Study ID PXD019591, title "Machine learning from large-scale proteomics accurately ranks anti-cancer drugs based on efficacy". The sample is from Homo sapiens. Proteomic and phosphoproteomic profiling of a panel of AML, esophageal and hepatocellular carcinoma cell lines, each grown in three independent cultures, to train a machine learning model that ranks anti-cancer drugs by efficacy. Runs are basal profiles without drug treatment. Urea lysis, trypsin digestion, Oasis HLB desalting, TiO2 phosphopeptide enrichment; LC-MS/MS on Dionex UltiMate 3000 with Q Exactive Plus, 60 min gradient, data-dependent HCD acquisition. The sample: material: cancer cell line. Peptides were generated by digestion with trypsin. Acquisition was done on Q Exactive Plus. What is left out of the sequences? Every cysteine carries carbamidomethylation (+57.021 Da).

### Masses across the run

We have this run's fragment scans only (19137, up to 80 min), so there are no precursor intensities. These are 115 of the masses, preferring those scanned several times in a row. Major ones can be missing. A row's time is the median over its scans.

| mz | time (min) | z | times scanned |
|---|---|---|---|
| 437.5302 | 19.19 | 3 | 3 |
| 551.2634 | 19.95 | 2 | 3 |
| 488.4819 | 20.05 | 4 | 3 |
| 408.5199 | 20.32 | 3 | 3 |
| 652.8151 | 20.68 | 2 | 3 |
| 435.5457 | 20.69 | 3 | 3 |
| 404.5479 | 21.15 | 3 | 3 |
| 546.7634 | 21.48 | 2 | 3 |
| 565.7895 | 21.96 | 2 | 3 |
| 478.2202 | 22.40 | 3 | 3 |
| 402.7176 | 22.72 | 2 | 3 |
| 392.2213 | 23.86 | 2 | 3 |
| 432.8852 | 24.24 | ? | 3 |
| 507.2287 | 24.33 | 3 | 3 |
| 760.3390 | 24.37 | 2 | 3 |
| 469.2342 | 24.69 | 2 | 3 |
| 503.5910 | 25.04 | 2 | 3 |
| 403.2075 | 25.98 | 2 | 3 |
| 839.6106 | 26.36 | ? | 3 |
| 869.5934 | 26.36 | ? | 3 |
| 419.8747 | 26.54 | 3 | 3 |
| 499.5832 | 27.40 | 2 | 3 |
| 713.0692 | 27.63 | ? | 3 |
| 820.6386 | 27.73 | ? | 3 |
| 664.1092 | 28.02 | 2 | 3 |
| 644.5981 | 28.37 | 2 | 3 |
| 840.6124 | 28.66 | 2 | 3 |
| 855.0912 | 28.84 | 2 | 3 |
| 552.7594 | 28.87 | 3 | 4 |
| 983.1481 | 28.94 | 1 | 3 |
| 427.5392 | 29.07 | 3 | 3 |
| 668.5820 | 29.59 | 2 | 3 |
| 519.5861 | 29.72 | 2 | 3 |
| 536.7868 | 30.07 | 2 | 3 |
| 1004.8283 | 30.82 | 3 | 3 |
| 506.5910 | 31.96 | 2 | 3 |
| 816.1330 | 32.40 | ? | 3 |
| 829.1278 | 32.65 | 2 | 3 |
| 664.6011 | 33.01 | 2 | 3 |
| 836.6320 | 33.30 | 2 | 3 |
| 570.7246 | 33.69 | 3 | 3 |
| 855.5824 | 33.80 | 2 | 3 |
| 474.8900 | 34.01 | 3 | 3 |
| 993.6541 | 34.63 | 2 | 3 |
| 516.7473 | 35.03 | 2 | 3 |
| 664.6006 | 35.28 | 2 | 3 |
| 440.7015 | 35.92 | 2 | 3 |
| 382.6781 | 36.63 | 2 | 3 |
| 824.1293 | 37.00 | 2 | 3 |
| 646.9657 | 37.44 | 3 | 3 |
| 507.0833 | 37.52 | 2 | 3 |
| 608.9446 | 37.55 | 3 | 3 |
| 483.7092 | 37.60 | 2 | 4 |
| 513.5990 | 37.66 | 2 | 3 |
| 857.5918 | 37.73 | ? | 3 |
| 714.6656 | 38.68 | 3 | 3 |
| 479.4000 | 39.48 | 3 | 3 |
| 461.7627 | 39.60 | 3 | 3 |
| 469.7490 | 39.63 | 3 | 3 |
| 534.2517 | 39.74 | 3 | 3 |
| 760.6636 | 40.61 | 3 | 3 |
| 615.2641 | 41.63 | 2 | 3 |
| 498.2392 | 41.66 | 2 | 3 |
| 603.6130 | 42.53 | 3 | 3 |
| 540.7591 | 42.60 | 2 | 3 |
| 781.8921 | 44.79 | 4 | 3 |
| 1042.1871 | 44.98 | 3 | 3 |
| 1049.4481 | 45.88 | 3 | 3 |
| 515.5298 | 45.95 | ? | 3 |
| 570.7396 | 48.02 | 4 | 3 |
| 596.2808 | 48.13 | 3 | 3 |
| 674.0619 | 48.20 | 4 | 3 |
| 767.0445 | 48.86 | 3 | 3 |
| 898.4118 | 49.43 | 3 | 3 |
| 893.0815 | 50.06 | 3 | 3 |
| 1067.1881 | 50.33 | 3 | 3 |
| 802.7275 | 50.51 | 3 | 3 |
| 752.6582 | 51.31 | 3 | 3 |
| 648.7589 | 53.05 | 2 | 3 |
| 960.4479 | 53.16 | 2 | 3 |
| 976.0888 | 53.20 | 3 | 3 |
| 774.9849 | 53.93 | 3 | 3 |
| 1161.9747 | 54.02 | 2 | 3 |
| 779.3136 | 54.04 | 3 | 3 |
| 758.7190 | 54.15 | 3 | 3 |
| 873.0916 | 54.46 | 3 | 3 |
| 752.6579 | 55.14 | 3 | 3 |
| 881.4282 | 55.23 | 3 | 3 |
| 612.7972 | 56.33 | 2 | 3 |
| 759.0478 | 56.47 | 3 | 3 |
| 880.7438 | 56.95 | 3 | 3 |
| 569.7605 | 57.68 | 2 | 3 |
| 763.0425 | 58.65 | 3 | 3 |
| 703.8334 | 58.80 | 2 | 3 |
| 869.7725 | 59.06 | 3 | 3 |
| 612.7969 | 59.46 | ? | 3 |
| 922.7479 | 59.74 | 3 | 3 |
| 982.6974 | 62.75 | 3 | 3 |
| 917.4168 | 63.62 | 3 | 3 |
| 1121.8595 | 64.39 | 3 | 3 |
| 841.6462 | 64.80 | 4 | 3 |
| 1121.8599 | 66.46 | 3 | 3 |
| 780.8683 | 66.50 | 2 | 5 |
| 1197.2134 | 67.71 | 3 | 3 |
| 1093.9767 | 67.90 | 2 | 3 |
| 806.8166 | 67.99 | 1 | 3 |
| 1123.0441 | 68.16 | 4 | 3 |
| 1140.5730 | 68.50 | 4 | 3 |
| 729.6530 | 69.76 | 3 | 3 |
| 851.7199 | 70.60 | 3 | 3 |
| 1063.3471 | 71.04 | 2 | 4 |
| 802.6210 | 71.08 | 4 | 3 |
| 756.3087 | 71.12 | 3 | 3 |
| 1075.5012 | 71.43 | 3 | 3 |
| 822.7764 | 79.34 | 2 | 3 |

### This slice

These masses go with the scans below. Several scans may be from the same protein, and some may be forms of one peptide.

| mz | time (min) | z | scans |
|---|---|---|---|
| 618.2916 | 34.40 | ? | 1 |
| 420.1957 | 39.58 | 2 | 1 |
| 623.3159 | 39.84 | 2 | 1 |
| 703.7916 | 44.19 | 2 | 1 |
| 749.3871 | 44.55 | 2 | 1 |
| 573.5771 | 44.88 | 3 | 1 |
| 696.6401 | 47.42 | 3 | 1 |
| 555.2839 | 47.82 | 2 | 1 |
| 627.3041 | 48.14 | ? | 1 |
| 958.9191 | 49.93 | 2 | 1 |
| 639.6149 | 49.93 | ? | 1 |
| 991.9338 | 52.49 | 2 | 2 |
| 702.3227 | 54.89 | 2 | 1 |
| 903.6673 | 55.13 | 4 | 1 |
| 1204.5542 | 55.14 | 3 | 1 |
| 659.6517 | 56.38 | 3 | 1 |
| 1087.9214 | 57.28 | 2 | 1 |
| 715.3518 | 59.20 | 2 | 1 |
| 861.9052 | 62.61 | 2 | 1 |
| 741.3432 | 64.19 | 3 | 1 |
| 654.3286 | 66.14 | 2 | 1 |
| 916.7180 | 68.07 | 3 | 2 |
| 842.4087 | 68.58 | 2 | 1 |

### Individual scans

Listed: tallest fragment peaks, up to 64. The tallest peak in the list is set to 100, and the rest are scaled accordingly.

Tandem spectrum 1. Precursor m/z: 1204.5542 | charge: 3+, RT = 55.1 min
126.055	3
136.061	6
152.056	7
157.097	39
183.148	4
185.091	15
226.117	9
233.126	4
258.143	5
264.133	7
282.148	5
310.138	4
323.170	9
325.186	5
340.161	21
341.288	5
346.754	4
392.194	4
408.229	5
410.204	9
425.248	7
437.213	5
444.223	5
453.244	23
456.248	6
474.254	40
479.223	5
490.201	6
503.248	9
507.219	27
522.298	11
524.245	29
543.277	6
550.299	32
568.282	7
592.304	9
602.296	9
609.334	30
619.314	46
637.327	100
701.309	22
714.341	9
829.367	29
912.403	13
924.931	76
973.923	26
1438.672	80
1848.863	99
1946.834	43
Peptide: SPPQNIPNPYLEDTVPINVCGGHSQQQS[Phospho]PTEK - 90%
Interpreted peaks: 157.097 a2, 185.091 b2, 226.117 int PQ, 258.143 y2-H2O, 264.133 b3-H2O, 323.170 int PPQ, 325.186 int NIP, 340.161 int PQN, 392.194 b4-H2O, 410.204 b4, 437.213 int PPQN, 453.244 int PQNI, 456.248 y4-H2O, 474.254 y4, 503.248 int PYLE, 507.219 b5-NH3, 524.245 b5, 543.277 y5-H3PO4, 550.299 int PPQNI, 609.334 a6, 619.314 b6-H2O, 637.327 b6, 714.341 int PNPYLE, 924.931 y17-H3PO4^2+, 973.923 y17^2+, 1848.863 y17-H3PO4, 1946.834 y17

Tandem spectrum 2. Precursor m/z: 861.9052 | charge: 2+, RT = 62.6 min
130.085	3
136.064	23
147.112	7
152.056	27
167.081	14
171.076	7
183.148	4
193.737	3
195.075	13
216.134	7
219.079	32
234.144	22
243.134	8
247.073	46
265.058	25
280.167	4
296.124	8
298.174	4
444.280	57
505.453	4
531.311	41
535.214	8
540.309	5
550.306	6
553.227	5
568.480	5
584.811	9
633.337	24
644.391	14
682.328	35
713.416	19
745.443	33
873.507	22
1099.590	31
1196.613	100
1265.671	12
Peptide: DMLPS[Phospho]PEQTLSPLSK - 99%
Interpreted peaks: 130.085 y1-NH3, 147.112 y1, 216.134 y2-H2O, 219.079 a2, 234.144 y2, 247.073 b2, 265.058 int PS[Phospho], 280.167 int LSP-H2O, 298.174 int LSP, 444.280 y4, 531.311 y5, 550.306 y10^2+, 584.811 y11-H3PO4^2+, 633.337 y12-H3PO4^2+, 644.391 y6, 682.328 y12^2+, 745.443 y7, 873.507 y8, 1099.590 y10, 1265.671 y12-H3PO4

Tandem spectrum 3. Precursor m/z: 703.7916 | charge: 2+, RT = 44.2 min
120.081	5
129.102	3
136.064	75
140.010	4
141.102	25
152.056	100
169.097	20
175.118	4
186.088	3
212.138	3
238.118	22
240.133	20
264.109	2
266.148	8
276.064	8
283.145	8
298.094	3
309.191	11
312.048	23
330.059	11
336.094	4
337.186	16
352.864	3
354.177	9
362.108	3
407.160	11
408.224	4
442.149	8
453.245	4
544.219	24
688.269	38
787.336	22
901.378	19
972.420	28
Peptide: APS[Phospho]VANVGSHCDL - 99%
Interpreted peaks: 141.102 a2, 169.097 b2, 186.088 int AN, 238.118 b3-H3PO4, 276.064 int CD, 298.094 int HC, 336.094 b3, 337.186 b4-H3PO4, 407.160 y3, 408.224 b5-H3PO4, 442.149 int GSHC, 544.219 y4, 688.269 y6, 787.336 y7, 901.378 y8, 972.420 y9

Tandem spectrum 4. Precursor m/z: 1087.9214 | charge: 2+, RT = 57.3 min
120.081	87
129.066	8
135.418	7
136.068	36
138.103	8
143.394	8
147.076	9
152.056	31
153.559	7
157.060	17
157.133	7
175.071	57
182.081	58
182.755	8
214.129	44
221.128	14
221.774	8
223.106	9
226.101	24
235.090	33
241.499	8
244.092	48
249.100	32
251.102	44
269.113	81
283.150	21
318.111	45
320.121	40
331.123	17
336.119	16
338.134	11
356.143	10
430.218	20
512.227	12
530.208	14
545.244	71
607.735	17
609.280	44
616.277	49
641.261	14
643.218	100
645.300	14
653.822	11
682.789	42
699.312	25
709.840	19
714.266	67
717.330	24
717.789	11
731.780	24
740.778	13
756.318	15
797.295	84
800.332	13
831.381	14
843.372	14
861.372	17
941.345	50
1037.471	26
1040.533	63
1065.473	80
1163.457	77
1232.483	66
Peptide: RGS[Phospho]FDATGSGFSM[Oxidation]TFSSSSY - 99%
Interpreted peaks: 120.081 immonium F, 147.076 int SS-CO, 157.060 int SS-H2O, 175.071 int SS, 182.081 y1, 214.129 b2, 251.102 y2-H2O, 269.113 y2, 283.150 b3-H3PO4, 318.111 int SM[Oxidation]T-H2O, 336.119 int SM[Oxidation]T, 338.134 y3-H2O, 356.143 y3, 430.218 b4-H3PO4, 530.208 y5, 545.244 b5-H3PO4, 616.277 b6-H3PO4, 643.218 b5, 714.266 b6, 717.330 b7-H3PO4, 740.778 b14-H2O^2+, 797.295 b7-H2O, 861.372 b9-H3PO4, 941.345 b9-H2O, 1065.473 b11-H3PO4, 1163.457 b11, 1232.483 b12-H2O

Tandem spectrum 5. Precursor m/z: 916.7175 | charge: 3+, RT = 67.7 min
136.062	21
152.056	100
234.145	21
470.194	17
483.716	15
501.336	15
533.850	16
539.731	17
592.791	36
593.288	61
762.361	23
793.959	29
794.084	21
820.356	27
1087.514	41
Peptide: SGVDQMDLFGDMST[Phospho]PPDLNSPTESK - 25% / SGVDQMDLFGDMS[Phospho]TPPDLNSPTESK - 20% / S[Phospho]GVDQMDLFGDMSTPPDLNSPTESK - 10% / none of these - 45%
The fragments leave the site open.
Interpreted peaks, taking the likeliest candidate: 234.145 y2, 470.194 b5-NH3, 592.791 y11^2+, 762.361 y7, 1087.514 y10

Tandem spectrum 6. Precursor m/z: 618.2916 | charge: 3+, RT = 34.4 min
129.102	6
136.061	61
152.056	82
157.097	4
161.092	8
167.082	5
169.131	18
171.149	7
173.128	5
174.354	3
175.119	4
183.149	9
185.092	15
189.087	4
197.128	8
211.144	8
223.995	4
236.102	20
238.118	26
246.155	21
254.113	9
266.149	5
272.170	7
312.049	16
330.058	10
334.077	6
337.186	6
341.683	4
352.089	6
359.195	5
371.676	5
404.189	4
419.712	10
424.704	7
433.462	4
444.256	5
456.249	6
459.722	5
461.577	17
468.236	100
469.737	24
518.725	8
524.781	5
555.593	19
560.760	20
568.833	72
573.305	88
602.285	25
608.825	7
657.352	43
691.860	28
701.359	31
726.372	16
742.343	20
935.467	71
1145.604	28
Peptide: TSPSS[Phospho]PAPLPHQEATPR - 90% / TS[Phospho]PSSPAPLPHQEATPR - 5%
The fragments leave the site open.
Interpreted peaks, taking the likeliest candidate: 157.097 int SP-CO, 161.092 a2, 167.082 int SP-H2O, 175.119 y1, 183.149 int PL-CO, 185.092 int SP, 189.087 b2, 211.144 int PL, 266.149 int PAP, 272.170 y2, 334.077 int PSS[Phospho]-H2O, 352.089 int PSS[Phospho], 419.712 y7^2+, 444.256 y4, 459.722 y8-NH3^2+, 468.236 y8^2+, 524.781 y9^2+, 555.593 y15^3+, 573.305 y5, 608.825 y11^2+, 657.352 y12^2+, 691.860 y13-H3PO4^2+, 701.359 y6, 935.467 y8, 1145.604 y10

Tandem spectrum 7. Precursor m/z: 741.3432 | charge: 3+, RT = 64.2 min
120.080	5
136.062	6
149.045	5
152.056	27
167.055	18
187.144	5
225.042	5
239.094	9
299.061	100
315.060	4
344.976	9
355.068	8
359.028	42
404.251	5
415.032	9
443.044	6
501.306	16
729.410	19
Peptide: TLQRLS[Phospho]S[Phospho]GFDDIDLPSAVK - 25% / T[Phospho]LQRLSS[Phospho]GFDDIDLPSAVK - 15% / T[Phospho]LQRLS[Phospho]SGFDDIDLPSAVK - 15% / none of these - 45%
The fragments leave the site open.
Interpreted peaks, taking the likeliest candidate: 120.080 immonium F, 187.144 a2, 404.251 y4, 501.306 y5, 729.410 y7

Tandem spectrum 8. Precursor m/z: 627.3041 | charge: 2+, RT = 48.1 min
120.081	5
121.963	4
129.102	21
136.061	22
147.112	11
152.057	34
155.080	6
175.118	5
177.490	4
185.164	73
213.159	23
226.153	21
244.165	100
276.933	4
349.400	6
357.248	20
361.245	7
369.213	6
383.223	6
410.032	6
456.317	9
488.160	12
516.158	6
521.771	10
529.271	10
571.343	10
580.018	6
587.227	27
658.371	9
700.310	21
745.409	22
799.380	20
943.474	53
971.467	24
Peptide: LVS[Phospho]ESSDVLPK - 98%
Interpreted peaks: 129.102 y1-H2O, 147.112 y1, 185.164 a2, 213.159 b2, 226.153 y2-H2O, 244.165 y2, 357.248 y3, 456.317 y4, 521.771 y10-H3PO4^2+, 571.343 y5, 658.371 y6, 700.310 b7-H3PO4, 745.409 y7, 799.380 b8-H3PO4, 943.474 y9-H3PO4

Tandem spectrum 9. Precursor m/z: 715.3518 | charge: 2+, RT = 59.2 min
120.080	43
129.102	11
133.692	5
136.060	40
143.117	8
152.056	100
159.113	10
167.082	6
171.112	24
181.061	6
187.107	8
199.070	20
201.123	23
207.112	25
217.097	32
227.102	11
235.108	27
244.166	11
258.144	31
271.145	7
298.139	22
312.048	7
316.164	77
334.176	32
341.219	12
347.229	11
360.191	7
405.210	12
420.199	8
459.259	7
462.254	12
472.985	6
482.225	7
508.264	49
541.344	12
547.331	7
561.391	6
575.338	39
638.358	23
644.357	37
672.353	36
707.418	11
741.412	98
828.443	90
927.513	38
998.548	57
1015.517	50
Peptide: FSVAVSPS[Phospho]LDLSK - 85% / FSVAVS[Phospho]PSLDLSK - 10%
The fragments leave the site open.
Interpreted peaks, taking the likeliest candidate: 120.080 immonium F, 129.102 y1-H2O, 143.117 int VA-CO, 159.113 int SV-CO, 171.112 int VA, 187.107 int SV, 201.123 int LS, 207.112 a2, 217.097 b2-H2O, 235.108 b2, 258.144 int SVA, 316.164 b3-H2O, 334.176 b3, 347.229 y3, 405.210 b4, 420.199 y7^2+, 462.254 y4, 575.338 y5, 644.357 y6-H3PO4, 741.412 y7-H3PO4, 828.443 y8-H3PO4, 927.513 y9-H3PO4, 998.548 y10-H3PO4

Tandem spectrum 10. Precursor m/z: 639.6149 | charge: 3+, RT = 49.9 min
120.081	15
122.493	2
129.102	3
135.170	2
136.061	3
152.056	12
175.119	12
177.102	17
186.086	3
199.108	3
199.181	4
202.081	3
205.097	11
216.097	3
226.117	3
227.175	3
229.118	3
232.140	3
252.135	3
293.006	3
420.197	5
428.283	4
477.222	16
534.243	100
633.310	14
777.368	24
Peptide: GFGQSNS[Phospho]LPTAGSVGGGMGR - 65% / GFGQS[Phospho]NSLPTAGSVGGGMGR - 15% / GFGQSNSLPT[Phospho]AGSVGGGMGR - 5%
The fragments leave the site open.
Interpreted peaks, taking the likeliest candidate: 120.081 immonium F, 175.119 y1, 177.102 a2, 186.086 int GQ, 199.108 int PT, 202.081 int SN, 205.097 b2, 216.097 int QS, 232.140 y2, 420.197 y4, 477.222 y5, 534.243 y6, 633.310 y7, 777.368 y9

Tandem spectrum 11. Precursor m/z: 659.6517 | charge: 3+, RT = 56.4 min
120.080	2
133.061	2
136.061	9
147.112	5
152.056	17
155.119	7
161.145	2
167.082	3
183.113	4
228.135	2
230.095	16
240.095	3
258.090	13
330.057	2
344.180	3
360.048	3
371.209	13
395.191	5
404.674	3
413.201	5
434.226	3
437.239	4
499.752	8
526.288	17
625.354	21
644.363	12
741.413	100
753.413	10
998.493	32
Peptide: S[Phospho]LTELVQQPCPPIEASK - 95% / SLT[Phospho]ELVQQPCPPIEASK - 5%
The fragments leave the site open.
Interpreted peaks, taking the likeliest candidate: 147.112 y1, 183.113 b2-H3PO4, 228.135 int VQ, 230.095 int PC-CO, 258.090 int PC, 344.180 int LTE, 371.209 y7^2+, 413.201 b4-H3PO4, 434.226 y4, 437.239 int PPIE, 499.752 y9^2+, 526.288 b5-H3PO4, 625.354 b6-H3PO4, 644.363 y6, 741.413 y7, 753.413 b7-H3PO4, 998.493 y9

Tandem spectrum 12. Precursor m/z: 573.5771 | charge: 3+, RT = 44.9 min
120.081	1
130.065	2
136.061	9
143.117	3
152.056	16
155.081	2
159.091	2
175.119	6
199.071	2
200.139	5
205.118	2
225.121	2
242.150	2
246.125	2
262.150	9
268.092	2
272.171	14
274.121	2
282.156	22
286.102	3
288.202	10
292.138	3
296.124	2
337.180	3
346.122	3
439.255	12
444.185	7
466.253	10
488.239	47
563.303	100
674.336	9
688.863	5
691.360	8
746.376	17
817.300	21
Peptide: S[Phospho]ESWSEELQPGHPR - 70% / SES[Phospho]WSEELQPGHPR - 20% / SESWS[Phospho]EELQPGHPR - 5%
The fragments leave the site open.
Interpreted peaks, taking the likeliest candidate: 155.081 int PG, 159.091 immonium W, 175.119 y1, 199.071 b2-H3PO4, 205.118 y3^2+, 242.150 int LQ, 272.171 y2, 282.156 y5^2+, 286.102 b3-H3PO4, 292.138 int PGH, 346.122 int SEE, 466.253 y4, 563.303 y5, 674.336 y6-NH3, 691.360 y6, 817.300 b7-H3PO4

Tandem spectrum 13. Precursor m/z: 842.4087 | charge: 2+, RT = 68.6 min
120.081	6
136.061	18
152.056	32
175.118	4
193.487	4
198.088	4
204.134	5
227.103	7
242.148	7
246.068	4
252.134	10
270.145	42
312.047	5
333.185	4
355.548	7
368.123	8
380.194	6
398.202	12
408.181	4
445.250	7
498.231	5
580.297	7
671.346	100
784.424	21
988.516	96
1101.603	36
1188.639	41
Peptide: SS[Phospho]LQSLFGLPEAAGAR - 55% / S[Phospho]SLQSLFGLPEAAGAR - 45%
The fragments leave the site open.
Interpreted peaks, taking the likeliest candidate: 120.081 immonium F, 175.118 y1, 227.103 int PE, 242.148 int LQ, 270.145 b3-H3PO4, 368.123 b3, 398.202 b4-H3PO4, 445.250 y5, 671.346 y7, 784.424 y8, 988.516 y10, 1101.603 y11, 1188.639 y12

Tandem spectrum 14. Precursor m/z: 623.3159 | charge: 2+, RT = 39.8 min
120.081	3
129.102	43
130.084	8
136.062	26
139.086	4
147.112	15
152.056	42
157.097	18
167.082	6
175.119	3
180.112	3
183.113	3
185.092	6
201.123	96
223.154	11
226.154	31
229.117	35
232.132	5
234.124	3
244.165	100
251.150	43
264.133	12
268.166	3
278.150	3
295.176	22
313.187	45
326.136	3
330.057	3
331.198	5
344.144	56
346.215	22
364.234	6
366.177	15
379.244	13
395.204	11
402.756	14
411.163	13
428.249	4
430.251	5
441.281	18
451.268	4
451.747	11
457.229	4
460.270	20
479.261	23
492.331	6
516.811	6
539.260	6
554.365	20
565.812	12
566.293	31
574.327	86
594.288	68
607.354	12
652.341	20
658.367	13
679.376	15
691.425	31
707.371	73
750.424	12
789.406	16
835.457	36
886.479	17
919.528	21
Peptide: DLDLHLKS[Phospho]PK - 99%
Interpreted peaks: 129.102 y1-H2O, 130.084 y1-NH3, 147.112 y1, 201.123 a2, 223.154 int LH-CO, 226.154 y2-H2O, 229.117 b2, 244.165 y2, 251.150 int LH, 313.187 y3-H3PO4, 326.136 b3-H2O, 344.144 b3, 346.215 y6-H3PO4^2+, 364.234 int LHL, 366.177 int DLH, 379.244 int HLK, 395.204 y6^2+, 402.756 y7-H3PO4^2+, 411.163 y3, 441.281 y4-H3PO4, 451.747 y7^2+, 457.229 b4, 460.270 y8-H3PO4^2+, 479.261 int LDLH, 492.331 int LHLK, 516.811 y9-H3PO4^2+, 539.260 y4, 554.365 y5-H3PO4, 566.293 a5, 574.327 parent-H3PO4^2+, 594.288 b5, 652.341 y5, 679.376 a6, 691.425 y6-H3PO4, 707.371 b6, 789.406 y6, 919.528 y8-H3PO4

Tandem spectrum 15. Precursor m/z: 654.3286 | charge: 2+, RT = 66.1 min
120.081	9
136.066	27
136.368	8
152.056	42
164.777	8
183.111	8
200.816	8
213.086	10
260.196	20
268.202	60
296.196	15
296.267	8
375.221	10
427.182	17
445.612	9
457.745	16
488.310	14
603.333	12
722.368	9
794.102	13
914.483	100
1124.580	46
Peptide: IS[Phospho]IPDVDLDLK - 99%
Interpreted peaks: 183.111 b2-H3PO4, 213.086 int PD, 260.196 y2, 296.196 b3-H3PO4, 375.221 y3, 427.182 int PDVD, 457.745 y8^2+, 488.310 y4, 603.333 y5, 722.368 b7-H3PO4, 914.483 y8

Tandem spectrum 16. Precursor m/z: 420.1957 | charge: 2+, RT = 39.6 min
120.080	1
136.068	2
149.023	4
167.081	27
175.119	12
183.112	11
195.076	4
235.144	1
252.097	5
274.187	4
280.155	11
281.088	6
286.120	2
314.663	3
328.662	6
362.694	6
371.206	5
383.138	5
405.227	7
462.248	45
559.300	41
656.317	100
Peptide: LS[Phospho]PGMVR - 99%
Interpreted peaks: 175.119 y1, 183.112 b2-H3PO4, 274.187 y2, 280.155 y5^2+, 281.088 b2, 286.120 int PGM, 314.663 y6-H3PO4^2+, 371.206 parent-H3PO4^2+, 405.227 y3, 462.248 y4, 559.300 y5

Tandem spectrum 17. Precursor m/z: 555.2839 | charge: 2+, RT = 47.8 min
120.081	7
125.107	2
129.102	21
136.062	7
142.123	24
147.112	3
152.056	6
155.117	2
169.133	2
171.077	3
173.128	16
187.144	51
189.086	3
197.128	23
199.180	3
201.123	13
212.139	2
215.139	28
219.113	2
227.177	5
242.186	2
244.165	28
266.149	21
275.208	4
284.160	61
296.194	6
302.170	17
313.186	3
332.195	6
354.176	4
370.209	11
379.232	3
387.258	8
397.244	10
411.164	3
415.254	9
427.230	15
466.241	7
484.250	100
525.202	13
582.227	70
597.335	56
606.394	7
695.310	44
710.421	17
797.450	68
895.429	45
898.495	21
Peptide: ITSLLGGGS[Phospho]PK - 99%
Interpreted peaks: 129.102 y1-H2O, 147.112 y1, 171.077 int TS-H2O, 173.128 int SL-CO, 187.144 a2, 189.086 int TS, 197.128 b2-H2O, 199.180 int LL-CO, 201.123 int SL, 215.139 b2, 227.177 int LL, 244.165 y2, 284.160 b3-H2O, 302.170 b3, 313.186 y3-H3PO4, 370.209 y4-H3PO4, 387.258 a4, 397.244 b4-H2O, 411.164 y3, 415.254 b4, 427.230 y5-H3PO4, 484.250 y6-H3PO4, 525.202 y5, 582.227 y6, 597.335 y7-H3PO4, 695.310 y7, 710.421 y8-H3PO4, 797.450 y9-H3PO4, 895.429 y9, 898.495 y10-H3PO4

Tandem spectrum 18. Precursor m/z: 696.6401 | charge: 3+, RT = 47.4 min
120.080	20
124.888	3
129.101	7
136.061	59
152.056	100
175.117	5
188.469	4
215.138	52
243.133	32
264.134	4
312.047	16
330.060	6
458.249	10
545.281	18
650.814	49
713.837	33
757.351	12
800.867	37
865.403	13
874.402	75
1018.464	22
Peptide: LEFSSGS[Phospho]PGKETNESPWR - 95%
Interpreted peaks: 120.080 immonium F, 175.117 y1, 215.138 a2, 243.133 b2, 458.249 y3, 545.281 y4, 650.814 y11^2+, 713.837 y13-H3PO4^2+, 757.351 y14-H3PO4^2+, 800.867 y15-H3PO4^2+, 874.402 y16-H3PO4^2+, 1018.464 y8

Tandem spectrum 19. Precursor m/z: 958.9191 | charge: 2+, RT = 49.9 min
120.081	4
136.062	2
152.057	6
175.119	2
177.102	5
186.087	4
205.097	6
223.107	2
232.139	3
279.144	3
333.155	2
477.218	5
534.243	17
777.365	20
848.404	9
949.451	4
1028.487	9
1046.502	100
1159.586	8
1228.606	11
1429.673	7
Peptide: GFGQSNS[Phospho]LPTAGSVGGGMGR - 80% / GFGQS[Phospho]NSLPTAGSVGGGMGR - 20%
The fragments leave the site open.
Interpreted peaks, taking the likeliest candidate: 120.081 immonium F, 175.119 y1, 177.102 a2, 186.087 int GQ, 205.097 b2, 232.139 y2, 333.155 int FGQ, 534.243 y6, 777.365 y9, 848.404 y10, 949.451 y11, 1028.487 y12-H2O, 1046.502 y12, 1159.586 y13, 1228.606 y14-H3PO4, 1429.673 y16-H3PO4

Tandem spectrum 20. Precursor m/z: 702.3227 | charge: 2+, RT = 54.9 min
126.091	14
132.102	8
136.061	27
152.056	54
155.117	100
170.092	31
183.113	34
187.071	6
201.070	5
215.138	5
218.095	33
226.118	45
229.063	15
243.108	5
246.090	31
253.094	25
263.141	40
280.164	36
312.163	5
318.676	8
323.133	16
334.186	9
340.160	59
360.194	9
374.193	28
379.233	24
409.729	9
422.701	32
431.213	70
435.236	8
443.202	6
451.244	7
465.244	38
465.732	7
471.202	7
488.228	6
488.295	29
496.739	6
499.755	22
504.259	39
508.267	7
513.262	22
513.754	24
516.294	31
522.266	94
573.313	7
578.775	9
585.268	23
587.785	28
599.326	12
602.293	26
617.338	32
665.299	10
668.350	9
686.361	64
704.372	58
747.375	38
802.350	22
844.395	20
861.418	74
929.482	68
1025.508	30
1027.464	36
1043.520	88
Peptide: S[Phospho]LPVHTSPQNML - 99%
Interpreted peaks: 132.102 y1, 183.113 b2-H3PO4, 218.095 int NM-CO, 226.118 int PQ, 243.108 int QN, 246.090 int NM, 253.094 a2, 263.141 y2, 280.164 b3-H3PO4, 334.186 int PVH, 340.160 int PQN, 379.233 b4-H3PO4, 435.236 int PVHT, 465.244 b9-H3PO4^2+, 471.202 int PQNM, 513.754 y9^2+, 516.294 b5-H3PO4, 522.266 b10-H3PO4^2+, 585.268 y5-NH3, 587.785 b11-H3PO4^2+, 602.293 y5, 617.338 b6-H3PO4, 704.372 b7-H3PO4, 802.350 b7, 929.482 b9-H3PO4, 1027.464 b9, 1043.520 b10-H3PO4

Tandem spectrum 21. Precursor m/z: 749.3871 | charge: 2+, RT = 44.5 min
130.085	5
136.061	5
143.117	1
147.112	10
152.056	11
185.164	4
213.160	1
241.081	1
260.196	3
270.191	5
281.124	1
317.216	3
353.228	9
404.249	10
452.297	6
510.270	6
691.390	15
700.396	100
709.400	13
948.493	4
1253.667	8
Peptide: RLT[Phospho]VSSLQESGLK - 98%
Interpreted peaks: 130.085 y1-NH3, 147.112 y1, 260.196 y2, 270.191 b2, 317.216 y3, 353.228 b3-H3PO4, 404.249 y4, 452.297 b4-H3PO4, 700.396 parent-H3PO4^2+, 948.493 y9

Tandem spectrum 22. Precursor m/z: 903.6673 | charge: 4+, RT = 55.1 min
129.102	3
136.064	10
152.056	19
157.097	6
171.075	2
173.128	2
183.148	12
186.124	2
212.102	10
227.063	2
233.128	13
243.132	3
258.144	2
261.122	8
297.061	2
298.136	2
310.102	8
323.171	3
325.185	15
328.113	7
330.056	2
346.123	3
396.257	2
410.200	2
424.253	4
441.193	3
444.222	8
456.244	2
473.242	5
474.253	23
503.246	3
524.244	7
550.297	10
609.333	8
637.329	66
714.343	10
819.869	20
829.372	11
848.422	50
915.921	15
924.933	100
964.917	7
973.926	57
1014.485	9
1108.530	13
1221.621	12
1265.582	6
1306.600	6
Same neutral mass as scan 1, in a different charge state and at about the same time. The peaks in common include scan 1's b4, b5, b6, y4 and y17^2+.
Peptide: SPPQNIPNPYLEDTVPINVCGGHSQQQS[Phospho]PTEK - 85% / none of these - 15%
Interpreted peaks: 129.102 y1-H2O, 157.097 a2, 212.102 int PN, 233.128 int PY-CO, 243.132 int LE, 258.144 y2-H2O, 261.122 int PY, 323.171 int PPQ, 325.185 int NIP, 328.113 int EDT-H2O, 346.123 int EDT, 410.200 b4, 424.253 int VPIN, 456.244 y4-H2O, 474.253 y4, 503.246 int PYLE, 524.244 b5, 550.297 int PPQNI, 609.333 a6, 637.329 b6, 714.343 int PNPYLE, 819.869 y15-H3PO4^2+, 848.422 b8, 924.933 y17-H3PO4^2+, 964.917 y17-H2O^2+, 973.926 y17^2+, 1014.485 y9-H3PO4, 1108.530 b10, 1221.621 b11, 1265.582 y12-H3PO4

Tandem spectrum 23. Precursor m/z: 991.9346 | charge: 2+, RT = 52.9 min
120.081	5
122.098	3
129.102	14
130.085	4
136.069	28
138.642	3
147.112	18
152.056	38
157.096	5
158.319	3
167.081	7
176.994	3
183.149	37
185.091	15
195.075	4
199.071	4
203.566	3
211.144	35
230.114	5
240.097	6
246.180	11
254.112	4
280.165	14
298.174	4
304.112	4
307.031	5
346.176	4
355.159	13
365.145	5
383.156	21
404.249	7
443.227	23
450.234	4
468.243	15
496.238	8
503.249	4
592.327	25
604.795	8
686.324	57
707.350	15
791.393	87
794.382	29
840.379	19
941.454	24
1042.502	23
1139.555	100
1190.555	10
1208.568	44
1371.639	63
Peptide: ESSPLYS[Phospho]PTFSDSTSAVK - 99%
Interpreted peaks: 120.081 immonium F, 129.102 y1-H2O, 130.085 y1-NH3, 147.112 y1, 157.096 int SP-CO, 167.081 int SP-H2O, 183.149 int PL-CO, 185.091 int SP, 199.071 b2-H2O, 211.144 int PL, 246.180 y2, 280.165 int SPL-H2O, 298.174 int SPL, 304.112 b3, 346.176 int PTF, 383.156 b4-H2O, 404.249 y4, 496.238 b5-H2O, 592.327 y6, 604.795 y12-H3PO4^2+, 686.324 y13-H3PO4^2+, 707.350 y7, 791.393 y15-H3PO4^2+, 794.382 y8, 840.379 y15^2+, 941.454 y9, 1042.502 y10, 1139.555 y11, 1208.568 y12-H3PO4, 1371.639 y13-H3PO4

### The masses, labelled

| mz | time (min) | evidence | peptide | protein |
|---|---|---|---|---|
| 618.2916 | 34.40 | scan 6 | TSPSS[Phospho]PAPLPHQEATPR (site uncertain) | SLC4A2 |
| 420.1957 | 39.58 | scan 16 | LS[Phospho]PGMVR | FLNA |
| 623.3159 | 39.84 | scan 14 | DLDLHLKS[Phospho]PK | AHNAK |
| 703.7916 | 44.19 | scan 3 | APS[Phospho]VANVGSHCDL | FLNA |
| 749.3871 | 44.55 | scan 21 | RLT[Phospho]VSSLQESGLK | FLNA |
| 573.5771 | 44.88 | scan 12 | S[Phospho]ESWSEELQPGHPR (site uncertain) | JCAD |
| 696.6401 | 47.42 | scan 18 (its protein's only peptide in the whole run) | LEFSSGS[Phospho]PGKETNESPWR | NR3C1 (rests on one peptide) |
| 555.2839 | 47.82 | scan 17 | ITSLLGGGS[Phospho]PK | NIPBL |
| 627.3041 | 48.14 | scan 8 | LVS[Phospho]ESSDVLPK | KRT8 (or a close relative) |
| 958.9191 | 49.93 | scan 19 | GFGQSNS[Phospho]LPTAGSVGGGMGR (site uncertain) | SAMD4A |
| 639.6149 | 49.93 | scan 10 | GFGQSNS[Phospho]LPTAGSVGGGMGR (site uncertain) | SAMD4A |
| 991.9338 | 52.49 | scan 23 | ESSPLYS[Phospho]PTFSDSTSAVK | MAP1B |
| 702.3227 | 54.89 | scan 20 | S[Phospho]LPVHTSPQNML | SAMD4A |
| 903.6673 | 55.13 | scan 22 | SPPQNIPNPYLEDTVPINVCGGHSQQQS[Phospho]PTEK | JCAD |
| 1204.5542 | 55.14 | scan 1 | SPPQNIPNPYLEDTVPINVCGGHSQQQS[Phospho]PTEK | JCAD |
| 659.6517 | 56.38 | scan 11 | S[Phospho]LTELVQQPCPPIEASK (site uncertain) | CUX1 |
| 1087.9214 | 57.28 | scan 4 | RGS[Phospho]FDATGSGFSM[Oxidation]TFSSSSY | PLEC |
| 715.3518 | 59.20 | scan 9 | FSVAVSPS[Phospho]LDLSK (site uncertain) | FLNA |
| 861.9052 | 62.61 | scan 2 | DMLPS[Phospho]PEQTLSPLSK | COBLL1 |
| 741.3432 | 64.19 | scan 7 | TLQRLS[Phospho]S[Phospho]GFDDIDLPSAVK (only a guess) | PKP3, if the peptide is right |
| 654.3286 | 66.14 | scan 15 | IS[Phospho]IPDVDLDLK | AHNAK |
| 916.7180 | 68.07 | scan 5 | SGVDQMDLFGDMST[Phospho]PPDLNSPTESK (only a guess) | DAB2, if the peptide is right |
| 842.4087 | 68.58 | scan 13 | SS[Phospho]LQSLFGLPEAAGAR (site uncertain) | CUX1 |

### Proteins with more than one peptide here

- Scans 1, 12 and 22: 2 peptides of Junctional cadherin 5-associated protein (JCAD, Q9P266). These scans cover residues 348-379 and 913-926 of its 1359 residues.
- Scans 3, 9, 16 and 21: 4 peptides of Filamin-A (FLNA, P21333). These scans cover residues 961-973, 1458-1464, 2150-2162 and 2334-2346 of its 2647 residues.
- Scans 10, 19 and 20: 2 peptides of Protein Smaug homolog 1 (SAMD4A, Q9UPU9). These scans cover residues 574-593 and 665-676 of its 718 residues.
- Scans 11 and 13: 2 peptides of Homeobox protein cut-like 1 (CUX1, P39880). These scans cover residues 1069-1085 and 1454-1469 of its 1505 residues.
- Scans 14 and 15: 2 peptides of Neuroblast differentiation-associated protein AHNAK (AHNAK, Q09666). These scans cover residues 2390-2399 and 4849-4859 of its 5890 residues.